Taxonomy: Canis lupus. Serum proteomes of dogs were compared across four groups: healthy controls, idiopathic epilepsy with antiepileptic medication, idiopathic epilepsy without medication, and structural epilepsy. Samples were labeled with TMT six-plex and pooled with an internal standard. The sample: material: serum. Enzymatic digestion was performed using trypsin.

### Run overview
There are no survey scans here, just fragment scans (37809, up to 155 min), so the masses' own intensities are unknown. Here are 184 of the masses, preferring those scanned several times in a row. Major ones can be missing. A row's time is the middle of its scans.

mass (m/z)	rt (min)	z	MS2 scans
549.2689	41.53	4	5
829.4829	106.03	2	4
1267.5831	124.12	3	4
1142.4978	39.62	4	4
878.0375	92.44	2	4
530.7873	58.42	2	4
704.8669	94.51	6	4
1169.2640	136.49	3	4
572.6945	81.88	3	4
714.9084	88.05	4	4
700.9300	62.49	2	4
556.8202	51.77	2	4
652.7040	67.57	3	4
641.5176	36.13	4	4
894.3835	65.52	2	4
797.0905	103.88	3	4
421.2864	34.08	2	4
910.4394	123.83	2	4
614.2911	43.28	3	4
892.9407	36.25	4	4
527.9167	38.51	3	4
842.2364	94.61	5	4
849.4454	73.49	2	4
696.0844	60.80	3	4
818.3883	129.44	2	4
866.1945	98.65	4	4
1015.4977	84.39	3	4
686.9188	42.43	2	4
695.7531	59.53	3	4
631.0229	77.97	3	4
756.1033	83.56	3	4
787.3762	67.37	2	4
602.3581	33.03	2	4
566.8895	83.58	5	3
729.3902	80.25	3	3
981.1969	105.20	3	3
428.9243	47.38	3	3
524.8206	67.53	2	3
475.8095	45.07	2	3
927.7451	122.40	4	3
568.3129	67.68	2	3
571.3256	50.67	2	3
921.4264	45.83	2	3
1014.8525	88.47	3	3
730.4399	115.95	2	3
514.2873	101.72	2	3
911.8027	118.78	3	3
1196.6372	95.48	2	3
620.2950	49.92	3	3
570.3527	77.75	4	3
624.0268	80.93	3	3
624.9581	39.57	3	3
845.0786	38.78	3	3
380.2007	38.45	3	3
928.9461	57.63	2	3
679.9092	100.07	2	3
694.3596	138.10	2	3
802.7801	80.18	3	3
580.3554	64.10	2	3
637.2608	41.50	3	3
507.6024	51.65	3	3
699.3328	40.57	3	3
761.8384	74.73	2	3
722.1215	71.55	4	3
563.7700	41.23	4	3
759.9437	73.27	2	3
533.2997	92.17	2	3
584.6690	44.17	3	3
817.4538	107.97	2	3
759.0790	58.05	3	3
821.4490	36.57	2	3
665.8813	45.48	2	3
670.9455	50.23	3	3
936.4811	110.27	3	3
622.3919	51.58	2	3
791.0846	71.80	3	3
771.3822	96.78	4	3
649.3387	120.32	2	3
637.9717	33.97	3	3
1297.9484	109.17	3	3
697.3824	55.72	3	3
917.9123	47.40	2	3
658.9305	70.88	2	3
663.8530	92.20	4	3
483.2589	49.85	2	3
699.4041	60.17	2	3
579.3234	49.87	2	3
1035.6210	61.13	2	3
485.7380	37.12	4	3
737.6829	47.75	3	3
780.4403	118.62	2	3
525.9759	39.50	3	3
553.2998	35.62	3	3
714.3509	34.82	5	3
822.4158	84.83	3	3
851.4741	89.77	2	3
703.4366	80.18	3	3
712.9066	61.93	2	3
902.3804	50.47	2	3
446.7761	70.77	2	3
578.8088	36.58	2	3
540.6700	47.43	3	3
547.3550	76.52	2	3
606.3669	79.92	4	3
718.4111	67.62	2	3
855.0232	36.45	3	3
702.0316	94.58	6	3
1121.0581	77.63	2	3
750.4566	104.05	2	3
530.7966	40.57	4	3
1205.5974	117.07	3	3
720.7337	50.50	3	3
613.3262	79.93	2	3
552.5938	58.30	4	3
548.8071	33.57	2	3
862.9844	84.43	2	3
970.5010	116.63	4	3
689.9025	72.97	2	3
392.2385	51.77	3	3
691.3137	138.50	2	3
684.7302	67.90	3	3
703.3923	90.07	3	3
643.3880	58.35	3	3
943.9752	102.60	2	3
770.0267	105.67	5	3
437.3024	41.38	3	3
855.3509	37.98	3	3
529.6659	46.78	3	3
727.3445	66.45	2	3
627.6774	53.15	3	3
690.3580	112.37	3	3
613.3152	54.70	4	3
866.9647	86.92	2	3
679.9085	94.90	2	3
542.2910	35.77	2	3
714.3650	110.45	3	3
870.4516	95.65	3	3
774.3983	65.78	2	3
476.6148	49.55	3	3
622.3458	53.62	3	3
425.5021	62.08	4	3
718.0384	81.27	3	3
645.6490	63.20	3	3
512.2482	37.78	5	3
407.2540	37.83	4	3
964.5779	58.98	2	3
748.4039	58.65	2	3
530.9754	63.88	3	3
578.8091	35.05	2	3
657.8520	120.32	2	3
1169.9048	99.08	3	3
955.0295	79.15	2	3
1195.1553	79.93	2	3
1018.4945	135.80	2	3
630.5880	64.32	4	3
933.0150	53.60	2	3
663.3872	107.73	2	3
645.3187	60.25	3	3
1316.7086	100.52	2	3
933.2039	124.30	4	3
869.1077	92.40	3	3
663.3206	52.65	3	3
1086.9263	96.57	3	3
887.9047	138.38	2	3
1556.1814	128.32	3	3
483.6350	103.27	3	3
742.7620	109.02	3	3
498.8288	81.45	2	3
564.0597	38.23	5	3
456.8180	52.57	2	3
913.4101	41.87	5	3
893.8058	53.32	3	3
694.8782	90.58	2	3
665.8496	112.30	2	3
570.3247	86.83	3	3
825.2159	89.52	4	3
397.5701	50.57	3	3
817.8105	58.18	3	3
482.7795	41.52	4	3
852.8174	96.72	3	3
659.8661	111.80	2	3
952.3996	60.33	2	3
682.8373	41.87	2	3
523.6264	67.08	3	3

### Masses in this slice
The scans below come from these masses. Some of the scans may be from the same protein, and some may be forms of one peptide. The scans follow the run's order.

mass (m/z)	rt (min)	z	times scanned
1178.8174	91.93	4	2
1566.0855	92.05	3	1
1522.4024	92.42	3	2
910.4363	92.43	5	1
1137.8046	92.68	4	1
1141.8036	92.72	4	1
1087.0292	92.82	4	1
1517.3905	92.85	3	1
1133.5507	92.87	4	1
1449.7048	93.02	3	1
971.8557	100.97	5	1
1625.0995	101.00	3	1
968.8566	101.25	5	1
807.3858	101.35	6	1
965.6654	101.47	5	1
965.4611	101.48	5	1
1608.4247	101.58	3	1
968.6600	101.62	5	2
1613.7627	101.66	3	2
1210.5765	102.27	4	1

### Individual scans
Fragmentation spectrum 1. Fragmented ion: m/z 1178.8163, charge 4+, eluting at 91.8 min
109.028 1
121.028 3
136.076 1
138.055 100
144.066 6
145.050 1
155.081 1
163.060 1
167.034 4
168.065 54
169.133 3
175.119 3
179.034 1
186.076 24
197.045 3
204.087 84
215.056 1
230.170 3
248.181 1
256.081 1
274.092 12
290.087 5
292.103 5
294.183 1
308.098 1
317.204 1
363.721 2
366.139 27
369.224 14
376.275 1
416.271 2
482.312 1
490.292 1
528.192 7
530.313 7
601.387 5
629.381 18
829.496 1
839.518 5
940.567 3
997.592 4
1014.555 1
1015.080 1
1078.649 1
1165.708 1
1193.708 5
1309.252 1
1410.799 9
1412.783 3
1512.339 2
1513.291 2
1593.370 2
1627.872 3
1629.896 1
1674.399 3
Labelled peaks:
mz,ion
175.119,y1
369.224,y3
482.312,y4
829.496,y7
317.204,b1
416.271,b2
530.313,b3
629.381,b4
839.518,b6
940.567,b7
997.592,b8
1193.708,b10
601.387,a4
1165.708,a10
138.055,oxonium HexNAc fragment
144.066,oxonium HexNAc fragment
168.065,oxonium HexNAc-2H2O
186.076,oxonium HexNAc-H2O
204.087,oxonium HexNAc
366.139,oxonium HexHexNAc
528.192,oxonium Hex2HexNAc
1309.252,Y0 2+
1410.799,Y1 2+
1512.339,Y2 2+
1593.370,Y3 2+
1674.399,Y4 2+
155.081,internal-GP
294.183,internal-PVP
230.170,intact tag
Possible sequences:
1. [+229.1629]-SVNVPITGPVPTSPNVTVFIPPR, glycosylated (about 2093 Da of glycan, composition uncertain), taking the precursor as the M+2 isotope peak - 90%
Source protein: Ig-like domain-containing protein (A0A8C0Q5S7)

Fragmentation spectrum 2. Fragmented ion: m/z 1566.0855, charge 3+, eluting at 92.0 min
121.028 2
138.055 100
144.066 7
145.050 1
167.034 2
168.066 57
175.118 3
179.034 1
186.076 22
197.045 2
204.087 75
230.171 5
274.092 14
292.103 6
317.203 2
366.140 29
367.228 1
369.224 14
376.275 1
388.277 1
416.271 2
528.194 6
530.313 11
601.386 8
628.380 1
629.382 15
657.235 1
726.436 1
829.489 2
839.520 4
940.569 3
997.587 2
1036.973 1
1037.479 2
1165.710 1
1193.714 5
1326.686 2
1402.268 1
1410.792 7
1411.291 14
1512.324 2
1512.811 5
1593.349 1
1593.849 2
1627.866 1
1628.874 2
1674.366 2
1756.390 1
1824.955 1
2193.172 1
Labelled peaks:
mz,ion
175.118,y1
369.224,y3
829.489,y7
317.203,b1
416.271,b2
530.313,b3
629.382,b4
726.436,b5
839.520,b6
940.569,b7
997.587,b8
1193.714,b10
388.277,a2
601.386,a4
1165.710,a10
138.055,oxonium HexNAc fragment
144.066,oxonium HexNAc fragment
168.066,oxonium HexNAc-2H2O
186.076,oxonium HexNAc-H2O
204.087,oxonium HexNAc
366.140,oxonium HexHexNAc
528.194,oxonium Hex2HexNAc
1410.792,Y1 2+
1512.324,Y2 2+
1593.349,Y3 2+
230.171,intact tag
1411.291,Y1 2+ M+1
1593.849,Y3 2+ M+1
Possible sequences:
1. [+229.1629]-SVNVPITGPVPTSPNVTVFIPPR plus an N-glycan near 2077 Da; its composition is open, taking the precursor as the M+2 isotope peak - 90%
Source protein: Ig-like domain-containing protein (A0A8C0Q5S7)

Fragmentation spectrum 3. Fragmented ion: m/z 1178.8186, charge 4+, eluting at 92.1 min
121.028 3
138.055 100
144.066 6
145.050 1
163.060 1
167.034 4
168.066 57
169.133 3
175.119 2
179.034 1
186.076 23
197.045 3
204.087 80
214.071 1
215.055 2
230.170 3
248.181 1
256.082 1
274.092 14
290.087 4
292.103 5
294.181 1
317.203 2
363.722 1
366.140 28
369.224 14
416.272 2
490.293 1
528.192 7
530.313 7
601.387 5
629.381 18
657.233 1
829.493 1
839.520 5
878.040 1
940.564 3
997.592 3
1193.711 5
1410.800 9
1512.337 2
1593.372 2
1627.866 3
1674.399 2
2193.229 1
Labelled peaks:
mz,ion
175.119,y1
369.224,y3
829.493,y7
317.203,b1
416.272,b2
530.313,b3
629.381,b4
839.520,b6
940.564,b7
997.592,b8
1193.711,b10
601.387,a4
138.055,oxonium HexNAc fragment
144.066,oxonium HexNAc fragment
168.066,oxonium HexNAc-2H2O
186.076,oxonium HexNAc-H2O
204.087,oxonium HexNAc
366.140,oxonium HexHexNAc
528.192,oxonium Hex2HexNAc
1410.800,Y1 2+
1512.337,Y2 2+
294.181,internal-PVP
230.170,intact tag
Possible sequences:
1. [+229.1629]-SVNVPITGPVPTSPNVTVFIPPR, glycosylated (about 2093 Da of glycan, composition uncertain), taking the precursor as the M+2 isotope peak - 90%
Source protein: Ig-like domain-containing protein (A0A8C0Q5S7)

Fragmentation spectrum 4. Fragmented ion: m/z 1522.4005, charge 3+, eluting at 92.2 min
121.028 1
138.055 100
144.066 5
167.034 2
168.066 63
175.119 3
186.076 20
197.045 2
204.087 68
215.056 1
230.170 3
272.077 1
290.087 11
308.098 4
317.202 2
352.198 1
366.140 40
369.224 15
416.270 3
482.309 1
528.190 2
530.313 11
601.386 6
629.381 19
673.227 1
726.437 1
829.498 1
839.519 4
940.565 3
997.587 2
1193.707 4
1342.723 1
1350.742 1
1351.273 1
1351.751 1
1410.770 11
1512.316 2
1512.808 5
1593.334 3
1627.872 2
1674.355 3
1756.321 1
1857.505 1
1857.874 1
Labelled peaks: none
Possible sequences: none found

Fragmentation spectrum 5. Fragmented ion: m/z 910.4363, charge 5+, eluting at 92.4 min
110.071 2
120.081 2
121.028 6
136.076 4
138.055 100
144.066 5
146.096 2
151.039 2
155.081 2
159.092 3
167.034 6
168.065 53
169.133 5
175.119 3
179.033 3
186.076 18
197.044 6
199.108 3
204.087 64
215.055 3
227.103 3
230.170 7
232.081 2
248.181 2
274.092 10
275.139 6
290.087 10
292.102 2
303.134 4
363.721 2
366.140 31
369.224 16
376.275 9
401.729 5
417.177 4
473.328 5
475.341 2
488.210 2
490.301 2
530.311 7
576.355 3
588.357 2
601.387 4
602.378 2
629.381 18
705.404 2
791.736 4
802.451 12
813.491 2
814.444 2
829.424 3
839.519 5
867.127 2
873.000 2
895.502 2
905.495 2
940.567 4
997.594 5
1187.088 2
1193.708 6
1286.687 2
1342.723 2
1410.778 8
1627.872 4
Labelled peaks: none
Possible sequences: no reliable match

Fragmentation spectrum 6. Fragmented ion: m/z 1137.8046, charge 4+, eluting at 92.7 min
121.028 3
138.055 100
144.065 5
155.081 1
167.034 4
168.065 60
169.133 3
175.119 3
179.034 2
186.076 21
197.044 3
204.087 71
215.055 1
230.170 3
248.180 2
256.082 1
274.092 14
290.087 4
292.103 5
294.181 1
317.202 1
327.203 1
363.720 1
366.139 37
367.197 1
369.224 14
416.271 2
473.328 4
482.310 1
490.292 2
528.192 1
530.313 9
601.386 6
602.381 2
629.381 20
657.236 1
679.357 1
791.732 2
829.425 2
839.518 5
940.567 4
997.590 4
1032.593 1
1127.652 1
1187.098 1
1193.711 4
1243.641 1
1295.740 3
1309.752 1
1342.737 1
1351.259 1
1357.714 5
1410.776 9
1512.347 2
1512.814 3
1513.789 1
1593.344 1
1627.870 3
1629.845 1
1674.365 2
Labelled peaks:
mz,ion
175.119,y1
369.224,y3
482.310,y4
317.202,b1
416.271,b2
530.313,b3
629.381,b4
839.518,b6
940.567,b7
997.590,b8
1193.711,b10
601.386,a4
138.055,oxonium HexNAc fragment
144.065,oxonium HexNAc fragment
168.065,oxonium HexNAc-2H2O
186.076,oxonium HexNAc-H2O
204.087,oxonium HexNAc
366.139,oxonium HexHexNAc
528.192,oxonium Hex2HexNAc
1410.776,Y1 2+
1593.344,Y3 2+
155.081,internal-GP
294.181,internal-PVP
230.170,intact tag
Possible sequences:
1. [+229.1629]-SVNVPITGPVPTSPNVTVFIPPR, glycosylated (about 1931 Da of glycan, composition uncertain) - 90%
Source protein: Ig-like domain-containing protein (A0A8C0Q5S7)

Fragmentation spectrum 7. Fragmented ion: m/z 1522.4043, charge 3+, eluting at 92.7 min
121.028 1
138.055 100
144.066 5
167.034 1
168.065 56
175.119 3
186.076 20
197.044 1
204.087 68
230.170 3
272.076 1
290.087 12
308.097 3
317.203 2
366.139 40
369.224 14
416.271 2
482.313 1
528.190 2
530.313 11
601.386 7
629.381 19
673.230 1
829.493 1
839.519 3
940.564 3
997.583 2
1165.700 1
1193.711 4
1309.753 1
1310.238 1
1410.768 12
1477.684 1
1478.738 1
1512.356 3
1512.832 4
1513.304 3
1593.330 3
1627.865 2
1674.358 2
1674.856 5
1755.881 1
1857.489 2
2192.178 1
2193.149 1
Labelled peaks: none
Possible sequences: none found

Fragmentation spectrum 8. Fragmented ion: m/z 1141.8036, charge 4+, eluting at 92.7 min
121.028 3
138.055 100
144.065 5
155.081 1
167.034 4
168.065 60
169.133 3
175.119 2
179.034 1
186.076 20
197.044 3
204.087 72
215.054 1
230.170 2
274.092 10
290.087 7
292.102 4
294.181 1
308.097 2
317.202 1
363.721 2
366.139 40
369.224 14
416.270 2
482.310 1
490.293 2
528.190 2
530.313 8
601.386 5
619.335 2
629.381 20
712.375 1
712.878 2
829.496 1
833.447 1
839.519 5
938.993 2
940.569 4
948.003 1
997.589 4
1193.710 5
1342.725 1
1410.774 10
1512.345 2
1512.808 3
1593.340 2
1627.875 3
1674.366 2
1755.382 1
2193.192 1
Labelled peaks: none
Possible sequences: no confident match

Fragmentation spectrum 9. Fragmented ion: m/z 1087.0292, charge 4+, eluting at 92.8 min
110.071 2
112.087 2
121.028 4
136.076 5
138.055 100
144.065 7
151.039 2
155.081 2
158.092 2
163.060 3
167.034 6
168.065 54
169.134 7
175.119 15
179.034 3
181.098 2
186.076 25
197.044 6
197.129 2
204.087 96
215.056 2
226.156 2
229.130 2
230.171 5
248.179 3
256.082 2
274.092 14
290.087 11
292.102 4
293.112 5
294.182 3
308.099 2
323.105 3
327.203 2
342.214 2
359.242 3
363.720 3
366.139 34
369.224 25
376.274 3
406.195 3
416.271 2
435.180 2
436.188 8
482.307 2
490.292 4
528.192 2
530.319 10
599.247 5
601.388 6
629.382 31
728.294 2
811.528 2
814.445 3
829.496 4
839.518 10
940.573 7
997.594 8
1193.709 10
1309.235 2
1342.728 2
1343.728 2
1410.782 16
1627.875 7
Labelled peaks: none
Possible sequences: unassigned

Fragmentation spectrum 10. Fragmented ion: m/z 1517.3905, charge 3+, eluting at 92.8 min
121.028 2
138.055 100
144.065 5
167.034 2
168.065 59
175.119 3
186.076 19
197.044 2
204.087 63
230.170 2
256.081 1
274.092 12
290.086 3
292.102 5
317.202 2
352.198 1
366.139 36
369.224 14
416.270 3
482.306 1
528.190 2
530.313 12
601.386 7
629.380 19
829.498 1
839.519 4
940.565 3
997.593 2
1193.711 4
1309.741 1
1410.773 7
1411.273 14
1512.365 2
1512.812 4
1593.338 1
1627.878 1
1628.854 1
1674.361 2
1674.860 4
Labelled peaks: none
Possible sequences: no confident match

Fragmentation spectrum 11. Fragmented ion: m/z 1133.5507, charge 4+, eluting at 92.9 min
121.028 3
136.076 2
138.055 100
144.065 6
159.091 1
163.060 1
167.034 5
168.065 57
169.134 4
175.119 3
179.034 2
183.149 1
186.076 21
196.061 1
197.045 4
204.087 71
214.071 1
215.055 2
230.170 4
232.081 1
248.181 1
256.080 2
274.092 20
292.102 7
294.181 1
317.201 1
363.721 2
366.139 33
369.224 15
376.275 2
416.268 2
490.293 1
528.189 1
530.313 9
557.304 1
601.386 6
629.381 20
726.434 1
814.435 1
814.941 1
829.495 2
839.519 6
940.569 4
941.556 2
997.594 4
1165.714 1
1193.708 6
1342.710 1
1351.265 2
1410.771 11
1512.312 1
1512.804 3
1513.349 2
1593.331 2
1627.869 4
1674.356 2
Labelled peaks: none
Possible sequences: no reliable match

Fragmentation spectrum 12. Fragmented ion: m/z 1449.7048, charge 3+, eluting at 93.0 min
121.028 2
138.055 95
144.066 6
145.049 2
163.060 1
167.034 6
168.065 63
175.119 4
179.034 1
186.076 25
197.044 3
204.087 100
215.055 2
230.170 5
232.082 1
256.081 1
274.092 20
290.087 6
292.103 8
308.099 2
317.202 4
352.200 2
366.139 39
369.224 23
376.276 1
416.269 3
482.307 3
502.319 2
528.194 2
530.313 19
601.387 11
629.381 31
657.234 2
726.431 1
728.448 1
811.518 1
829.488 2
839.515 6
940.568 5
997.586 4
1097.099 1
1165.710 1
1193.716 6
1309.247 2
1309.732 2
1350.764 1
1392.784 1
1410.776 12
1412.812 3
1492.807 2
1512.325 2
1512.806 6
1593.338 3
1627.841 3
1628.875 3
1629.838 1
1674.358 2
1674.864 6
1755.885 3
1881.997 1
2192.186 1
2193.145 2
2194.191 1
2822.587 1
Labelled peaks:
mz,ion
175.119,y1
369.224,y3
482.307,y4
728.448,y6
829.488,y7
317.202,b1
416.269,b2
530.313,b3
629.381,b4
726.431,b5
839.515,b6
940.568,b7
997.586,b8
1193.716,b10
352.200,y3-NH3
1309.732,y12-H2O
502.319,a3
601.387,a4
811.518,a6
1165.710,a10
138.055,oxonium HexNAc fragment
144.066,oxonium HexNAc fragment
168.065,oxonium HexNAc-2H2O
186.076,oxonium HexNAc-H2O
204.087,oxonium HexNAc
366.139,oxonium HexHexNAc
528.194,oxonium Hex2HexNAc
1309.247,Y0 2+
1410.776,Y1 2+
1512.325,Y2 2+
1593.338,Y3 2+
230.170,intact tag
Possible sequences:
1. [+229.1629]-SVNVPITGPVPTSPNVTVFIPPR, glycosylated (about 1728 Da of glycan, composition uncertain), taking the precursor as the M+2 isotope peak - 90%
Source protein: Ig-like domain-containing protein (A0A8C0Q5S7)

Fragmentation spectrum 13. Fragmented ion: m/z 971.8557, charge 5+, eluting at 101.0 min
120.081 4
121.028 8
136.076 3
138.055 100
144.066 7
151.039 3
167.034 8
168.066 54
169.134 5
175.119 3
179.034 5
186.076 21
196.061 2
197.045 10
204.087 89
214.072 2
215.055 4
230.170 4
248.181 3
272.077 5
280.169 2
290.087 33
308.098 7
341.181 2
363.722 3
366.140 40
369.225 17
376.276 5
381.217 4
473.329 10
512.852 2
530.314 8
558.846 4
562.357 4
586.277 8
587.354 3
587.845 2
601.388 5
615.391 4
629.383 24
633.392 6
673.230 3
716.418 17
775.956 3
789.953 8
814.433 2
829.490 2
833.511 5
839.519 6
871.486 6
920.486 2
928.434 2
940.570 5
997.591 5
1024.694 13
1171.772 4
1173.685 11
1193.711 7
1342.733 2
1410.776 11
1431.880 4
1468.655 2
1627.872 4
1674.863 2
Labelled peaks: none
Possible sequences: no reliable match

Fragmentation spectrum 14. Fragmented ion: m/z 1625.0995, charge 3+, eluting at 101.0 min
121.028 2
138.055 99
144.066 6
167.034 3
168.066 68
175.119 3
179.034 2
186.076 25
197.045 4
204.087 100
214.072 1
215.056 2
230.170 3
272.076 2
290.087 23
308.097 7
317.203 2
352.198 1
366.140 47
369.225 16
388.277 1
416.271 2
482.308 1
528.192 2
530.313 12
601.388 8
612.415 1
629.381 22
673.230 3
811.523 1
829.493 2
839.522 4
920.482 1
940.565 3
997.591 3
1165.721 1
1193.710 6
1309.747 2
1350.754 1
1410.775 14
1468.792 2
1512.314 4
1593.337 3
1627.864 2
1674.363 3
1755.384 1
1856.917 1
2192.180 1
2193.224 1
Labelled peaks: none
Possible sequences: no reliable match

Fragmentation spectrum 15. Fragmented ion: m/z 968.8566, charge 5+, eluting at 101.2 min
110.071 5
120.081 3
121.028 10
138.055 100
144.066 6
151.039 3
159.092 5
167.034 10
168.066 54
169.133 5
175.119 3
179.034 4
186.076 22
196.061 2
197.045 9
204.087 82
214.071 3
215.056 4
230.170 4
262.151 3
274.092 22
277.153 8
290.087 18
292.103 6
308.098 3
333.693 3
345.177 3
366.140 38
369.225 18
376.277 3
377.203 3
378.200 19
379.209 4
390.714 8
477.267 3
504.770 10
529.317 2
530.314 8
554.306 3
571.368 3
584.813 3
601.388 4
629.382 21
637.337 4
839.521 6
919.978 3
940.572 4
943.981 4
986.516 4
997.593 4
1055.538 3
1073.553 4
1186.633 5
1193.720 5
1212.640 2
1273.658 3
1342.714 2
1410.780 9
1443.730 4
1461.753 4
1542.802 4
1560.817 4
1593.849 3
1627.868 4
Labelled peaks: none
Possible sequences: no peptide assigned

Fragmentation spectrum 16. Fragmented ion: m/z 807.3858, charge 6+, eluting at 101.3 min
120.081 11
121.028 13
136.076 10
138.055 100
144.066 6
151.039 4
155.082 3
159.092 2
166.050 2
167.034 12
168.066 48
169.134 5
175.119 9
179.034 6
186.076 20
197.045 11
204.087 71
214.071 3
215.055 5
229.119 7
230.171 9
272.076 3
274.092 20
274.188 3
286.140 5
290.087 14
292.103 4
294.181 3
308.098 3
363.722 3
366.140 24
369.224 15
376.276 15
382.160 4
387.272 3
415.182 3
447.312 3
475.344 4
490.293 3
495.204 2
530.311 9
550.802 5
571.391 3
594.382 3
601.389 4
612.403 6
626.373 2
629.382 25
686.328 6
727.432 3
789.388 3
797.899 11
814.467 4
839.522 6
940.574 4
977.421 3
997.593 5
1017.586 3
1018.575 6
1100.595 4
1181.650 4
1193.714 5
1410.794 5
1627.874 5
Labelled peaks: none
Possible sequences: no peptide assigned

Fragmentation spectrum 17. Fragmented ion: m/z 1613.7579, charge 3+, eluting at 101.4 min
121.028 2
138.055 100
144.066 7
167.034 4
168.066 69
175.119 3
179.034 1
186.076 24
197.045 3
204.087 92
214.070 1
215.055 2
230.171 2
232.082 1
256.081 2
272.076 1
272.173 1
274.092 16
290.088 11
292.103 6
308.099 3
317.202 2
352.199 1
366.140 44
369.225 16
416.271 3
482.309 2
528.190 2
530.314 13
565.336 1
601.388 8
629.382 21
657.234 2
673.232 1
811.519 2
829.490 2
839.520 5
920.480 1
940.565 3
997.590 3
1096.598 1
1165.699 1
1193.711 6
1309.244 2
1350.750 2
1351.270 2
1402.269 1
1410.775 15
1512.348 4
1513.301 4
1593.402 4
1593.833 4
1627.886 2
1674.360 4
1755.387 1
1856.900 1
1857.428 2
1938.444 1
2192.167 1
Labelled peaks: none
Possible sequences: no confident match

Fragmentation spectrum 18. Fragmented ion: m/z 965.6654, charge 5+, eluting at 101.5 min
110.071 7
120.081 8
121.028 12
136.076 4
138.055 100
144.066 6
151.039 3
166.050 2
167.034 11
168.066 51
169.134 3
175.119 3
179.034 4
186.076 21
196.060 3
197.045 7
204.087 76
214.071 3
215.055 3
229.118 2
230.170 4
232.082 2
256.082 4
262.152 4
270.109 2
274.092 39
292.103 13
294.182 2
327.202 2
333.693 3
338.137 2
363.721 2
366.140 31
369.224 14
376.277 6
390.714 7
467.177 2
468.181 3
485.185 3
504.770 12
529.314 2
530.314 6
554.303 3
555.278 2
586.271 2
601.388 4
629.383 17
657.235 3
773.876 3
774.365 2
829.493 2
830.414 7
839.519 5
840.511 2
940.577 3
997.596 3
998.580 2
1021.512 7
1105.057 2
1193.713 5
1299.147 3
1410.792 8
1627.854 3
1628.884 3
Labelled peaks: none
Possible sequences: no confident match

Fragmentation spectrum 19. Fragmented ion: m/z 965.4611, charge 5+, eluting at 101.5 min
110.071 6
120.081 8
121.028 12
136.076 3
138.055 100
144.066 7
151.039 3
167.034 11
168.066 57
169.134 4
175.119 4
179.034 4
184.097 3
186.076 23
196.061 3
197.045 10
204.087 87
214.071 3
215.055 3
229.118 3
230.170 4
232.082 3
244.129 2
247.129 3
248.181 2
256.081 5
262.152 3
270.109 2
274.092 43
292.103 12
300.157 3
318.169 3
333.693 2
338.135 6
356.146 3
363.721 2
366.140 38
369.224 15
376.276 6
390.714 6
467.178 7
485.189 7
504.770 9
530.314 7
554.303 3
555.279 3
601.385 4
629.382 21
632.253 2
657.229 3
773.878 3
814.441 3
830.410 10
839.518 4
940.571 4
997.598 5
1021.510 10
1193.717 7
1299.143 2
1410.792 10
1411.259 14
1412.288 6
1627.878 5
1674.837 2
Labelled peaks: none
Possible sequences: unassigned

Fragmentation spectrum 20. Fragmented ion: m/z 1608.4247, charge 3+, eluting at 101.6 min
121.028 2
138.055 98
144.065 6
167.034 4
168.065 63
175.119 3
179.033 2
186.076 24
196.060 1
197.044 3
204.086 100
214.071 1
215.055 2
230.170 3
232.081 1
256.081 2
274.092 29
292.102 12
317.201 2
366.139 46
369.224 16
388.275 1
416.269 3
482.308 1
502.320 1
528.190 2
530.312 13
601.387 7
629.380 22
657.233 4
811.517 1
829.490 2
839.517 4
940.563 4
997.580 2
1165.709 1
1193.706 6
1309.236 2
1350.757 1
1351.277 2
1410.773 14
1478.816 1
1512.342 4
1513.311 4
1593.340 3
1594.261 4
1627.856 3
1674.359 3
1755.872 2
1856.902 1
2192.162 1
Labelled peaks:
mz,ion
175.119,y1
369.224,y3
482.308,y4
829.490,y7
317.201,b1
416.269,b2
530.312,b3
629.380,b4
839.517,b6
940.563,b7
997.580,b8
1193.706,b10
388.275,a2
502.320,a3
601.387,a4
811.517,a6
1165.709,a10
138.055,oxonium HexNAc fragment
144.065,oxonium HexNAc fragment
168.065,oxonium HexNAc-2H2O
186.076,oxonium HexNAc-H2O
204.086,oxonium HexNAc
274.092,oxonium NeuAc-H2O
292.102,oxonium NeuAc
366.139,oxonium HexHexNAc
528.190,oxonium Hex2HexNAc
657.233,oxonium HexHexNAcNeuAc
1309.236,Y0 2+
1410.773,Y1 2+
1593.340,Y3 2+
230.170,intact tag
Possible sequences:
1. [+229.1629]-SVNVPITGPVPTSPN[+2204.7724]VTVFIPPR with an M+1 precursor - 90%
Source protein: Ig-like domain-containing protein (A0A8C0Q5S7)

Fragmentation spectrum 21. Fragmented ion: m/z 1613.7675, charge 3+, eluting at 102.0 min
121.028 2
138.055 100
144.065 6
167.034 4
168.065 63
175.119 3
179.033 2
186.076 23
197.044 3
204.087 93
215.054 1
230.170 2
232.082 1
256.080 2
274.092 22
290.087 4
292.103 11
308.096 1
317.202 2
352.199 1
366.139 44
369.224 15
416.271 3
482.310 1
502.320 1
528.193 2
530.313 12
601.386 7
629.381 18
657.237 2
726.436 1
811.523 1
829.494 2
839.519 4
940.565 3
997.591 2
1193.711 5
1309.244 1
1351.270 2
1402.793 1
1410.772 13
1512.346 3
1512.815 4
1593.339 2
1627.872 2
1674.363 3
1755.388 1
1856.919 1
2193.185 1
Labelled peaks: none
Possible sequences: unknown

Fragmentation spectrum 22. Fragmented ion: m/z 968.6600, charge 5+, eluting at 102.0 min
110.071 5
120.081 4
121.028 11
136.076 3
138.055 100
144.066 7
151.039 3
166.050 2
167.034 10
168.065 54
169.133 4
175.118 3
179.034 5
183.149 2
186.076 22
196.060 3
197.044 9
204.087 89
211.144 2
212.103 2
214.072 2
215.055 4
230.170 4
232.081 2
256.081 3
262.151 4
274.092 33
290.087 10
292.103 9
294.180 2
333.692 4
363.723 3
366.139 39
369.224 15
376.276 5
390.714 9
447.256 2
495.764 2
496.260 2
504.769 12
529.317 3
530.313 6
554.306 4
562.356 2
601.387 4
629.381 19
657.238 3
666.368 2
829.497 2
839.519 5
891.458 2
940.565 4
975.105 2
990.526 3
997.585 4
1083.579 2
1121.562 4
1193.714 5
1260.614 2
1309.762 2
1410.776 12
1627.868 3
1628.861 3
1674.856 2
Labelled peaks: none
Possible sequences: unknown

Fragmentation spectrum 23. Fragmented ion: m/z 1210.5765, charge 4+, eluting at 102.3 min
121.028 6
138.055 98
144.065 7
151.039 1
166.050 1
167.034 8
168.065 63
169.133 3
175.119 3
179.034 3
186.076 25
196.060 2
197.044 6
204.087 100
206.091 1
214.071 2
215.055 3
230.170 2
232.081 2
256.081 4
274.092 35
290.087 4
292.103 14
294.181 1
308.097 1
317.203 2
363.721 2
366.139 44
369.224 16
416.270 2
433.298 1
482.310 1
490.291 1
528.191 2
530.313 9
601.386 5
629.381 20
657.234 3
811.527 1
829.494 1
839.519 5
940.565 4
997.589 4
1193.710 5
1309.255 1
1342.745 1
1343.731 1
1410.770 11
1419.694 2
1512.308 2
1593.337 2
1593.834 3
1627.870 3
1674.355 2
Labelled peaks: none
Possible sequences: none found

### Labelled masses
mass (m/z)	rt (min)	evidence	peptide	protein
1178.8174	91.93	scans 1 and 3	[+229.1629]-SVNVPITGPVPTSPNVTVFIPPR with an N-glycan of about 2093 Da, composition not settled, taking the precursor as the M+2 isotope peak	Ig-like domain-containing protein (A0A8C0Q5S7)
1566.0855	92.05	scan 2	[+229.1629]-SVNVPITGPVPTSPNVTVFIPPR carrying about 2077 Da of N-glycan of unsettled composition, taking the precursor as the M+2 isotope peak	Ig-like domain-containing protein (A0A8C0Q5S7)
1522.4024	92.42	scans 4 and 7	unassigned	-
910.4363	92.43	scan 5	unassigned	-
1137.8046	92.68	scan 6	[+229.1629]-SVNVPITGPVPTSPNVTVFIPPR plus an N-glycan near 1931 Da; its composition is open	Ig-like domain-containing protein (A0A8C0Q5S7)
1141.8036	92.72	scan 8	unassigned	-
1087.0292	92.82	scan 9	unassigned	-
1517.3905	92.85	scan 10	unassigned	-
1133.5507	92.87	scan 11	unassigned	-
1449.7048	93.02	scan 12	[+229.1629]-SVNVPITGPVPTSPNVTVFIPPR, glycosylated (about 1728 Da of glycan, composition uncertain), taking the precursor as the M+2 isotope peak	Ig-like domain-containing protein (A0A8C0Q5S7)
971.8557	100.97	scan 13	unassigned	-
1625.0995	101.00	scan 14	unassigned	-
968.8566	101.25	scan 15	unassigned	-
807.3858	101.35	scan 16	unassigned	-
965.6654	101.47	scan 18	unassigned	-
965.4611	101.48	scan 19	unassigned	-
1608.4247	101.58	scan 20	[+229.1629]-SVNVPITGPVPTSPN[+2204.7724]VTVFIPPR with an M+1 precursor	Ig-like domain-containing protein (A0A8C0Q5S7)
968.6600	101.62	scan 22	unassigned	-
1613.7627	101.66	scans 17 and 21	unassigned	-
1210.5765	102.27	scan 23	unassigned	-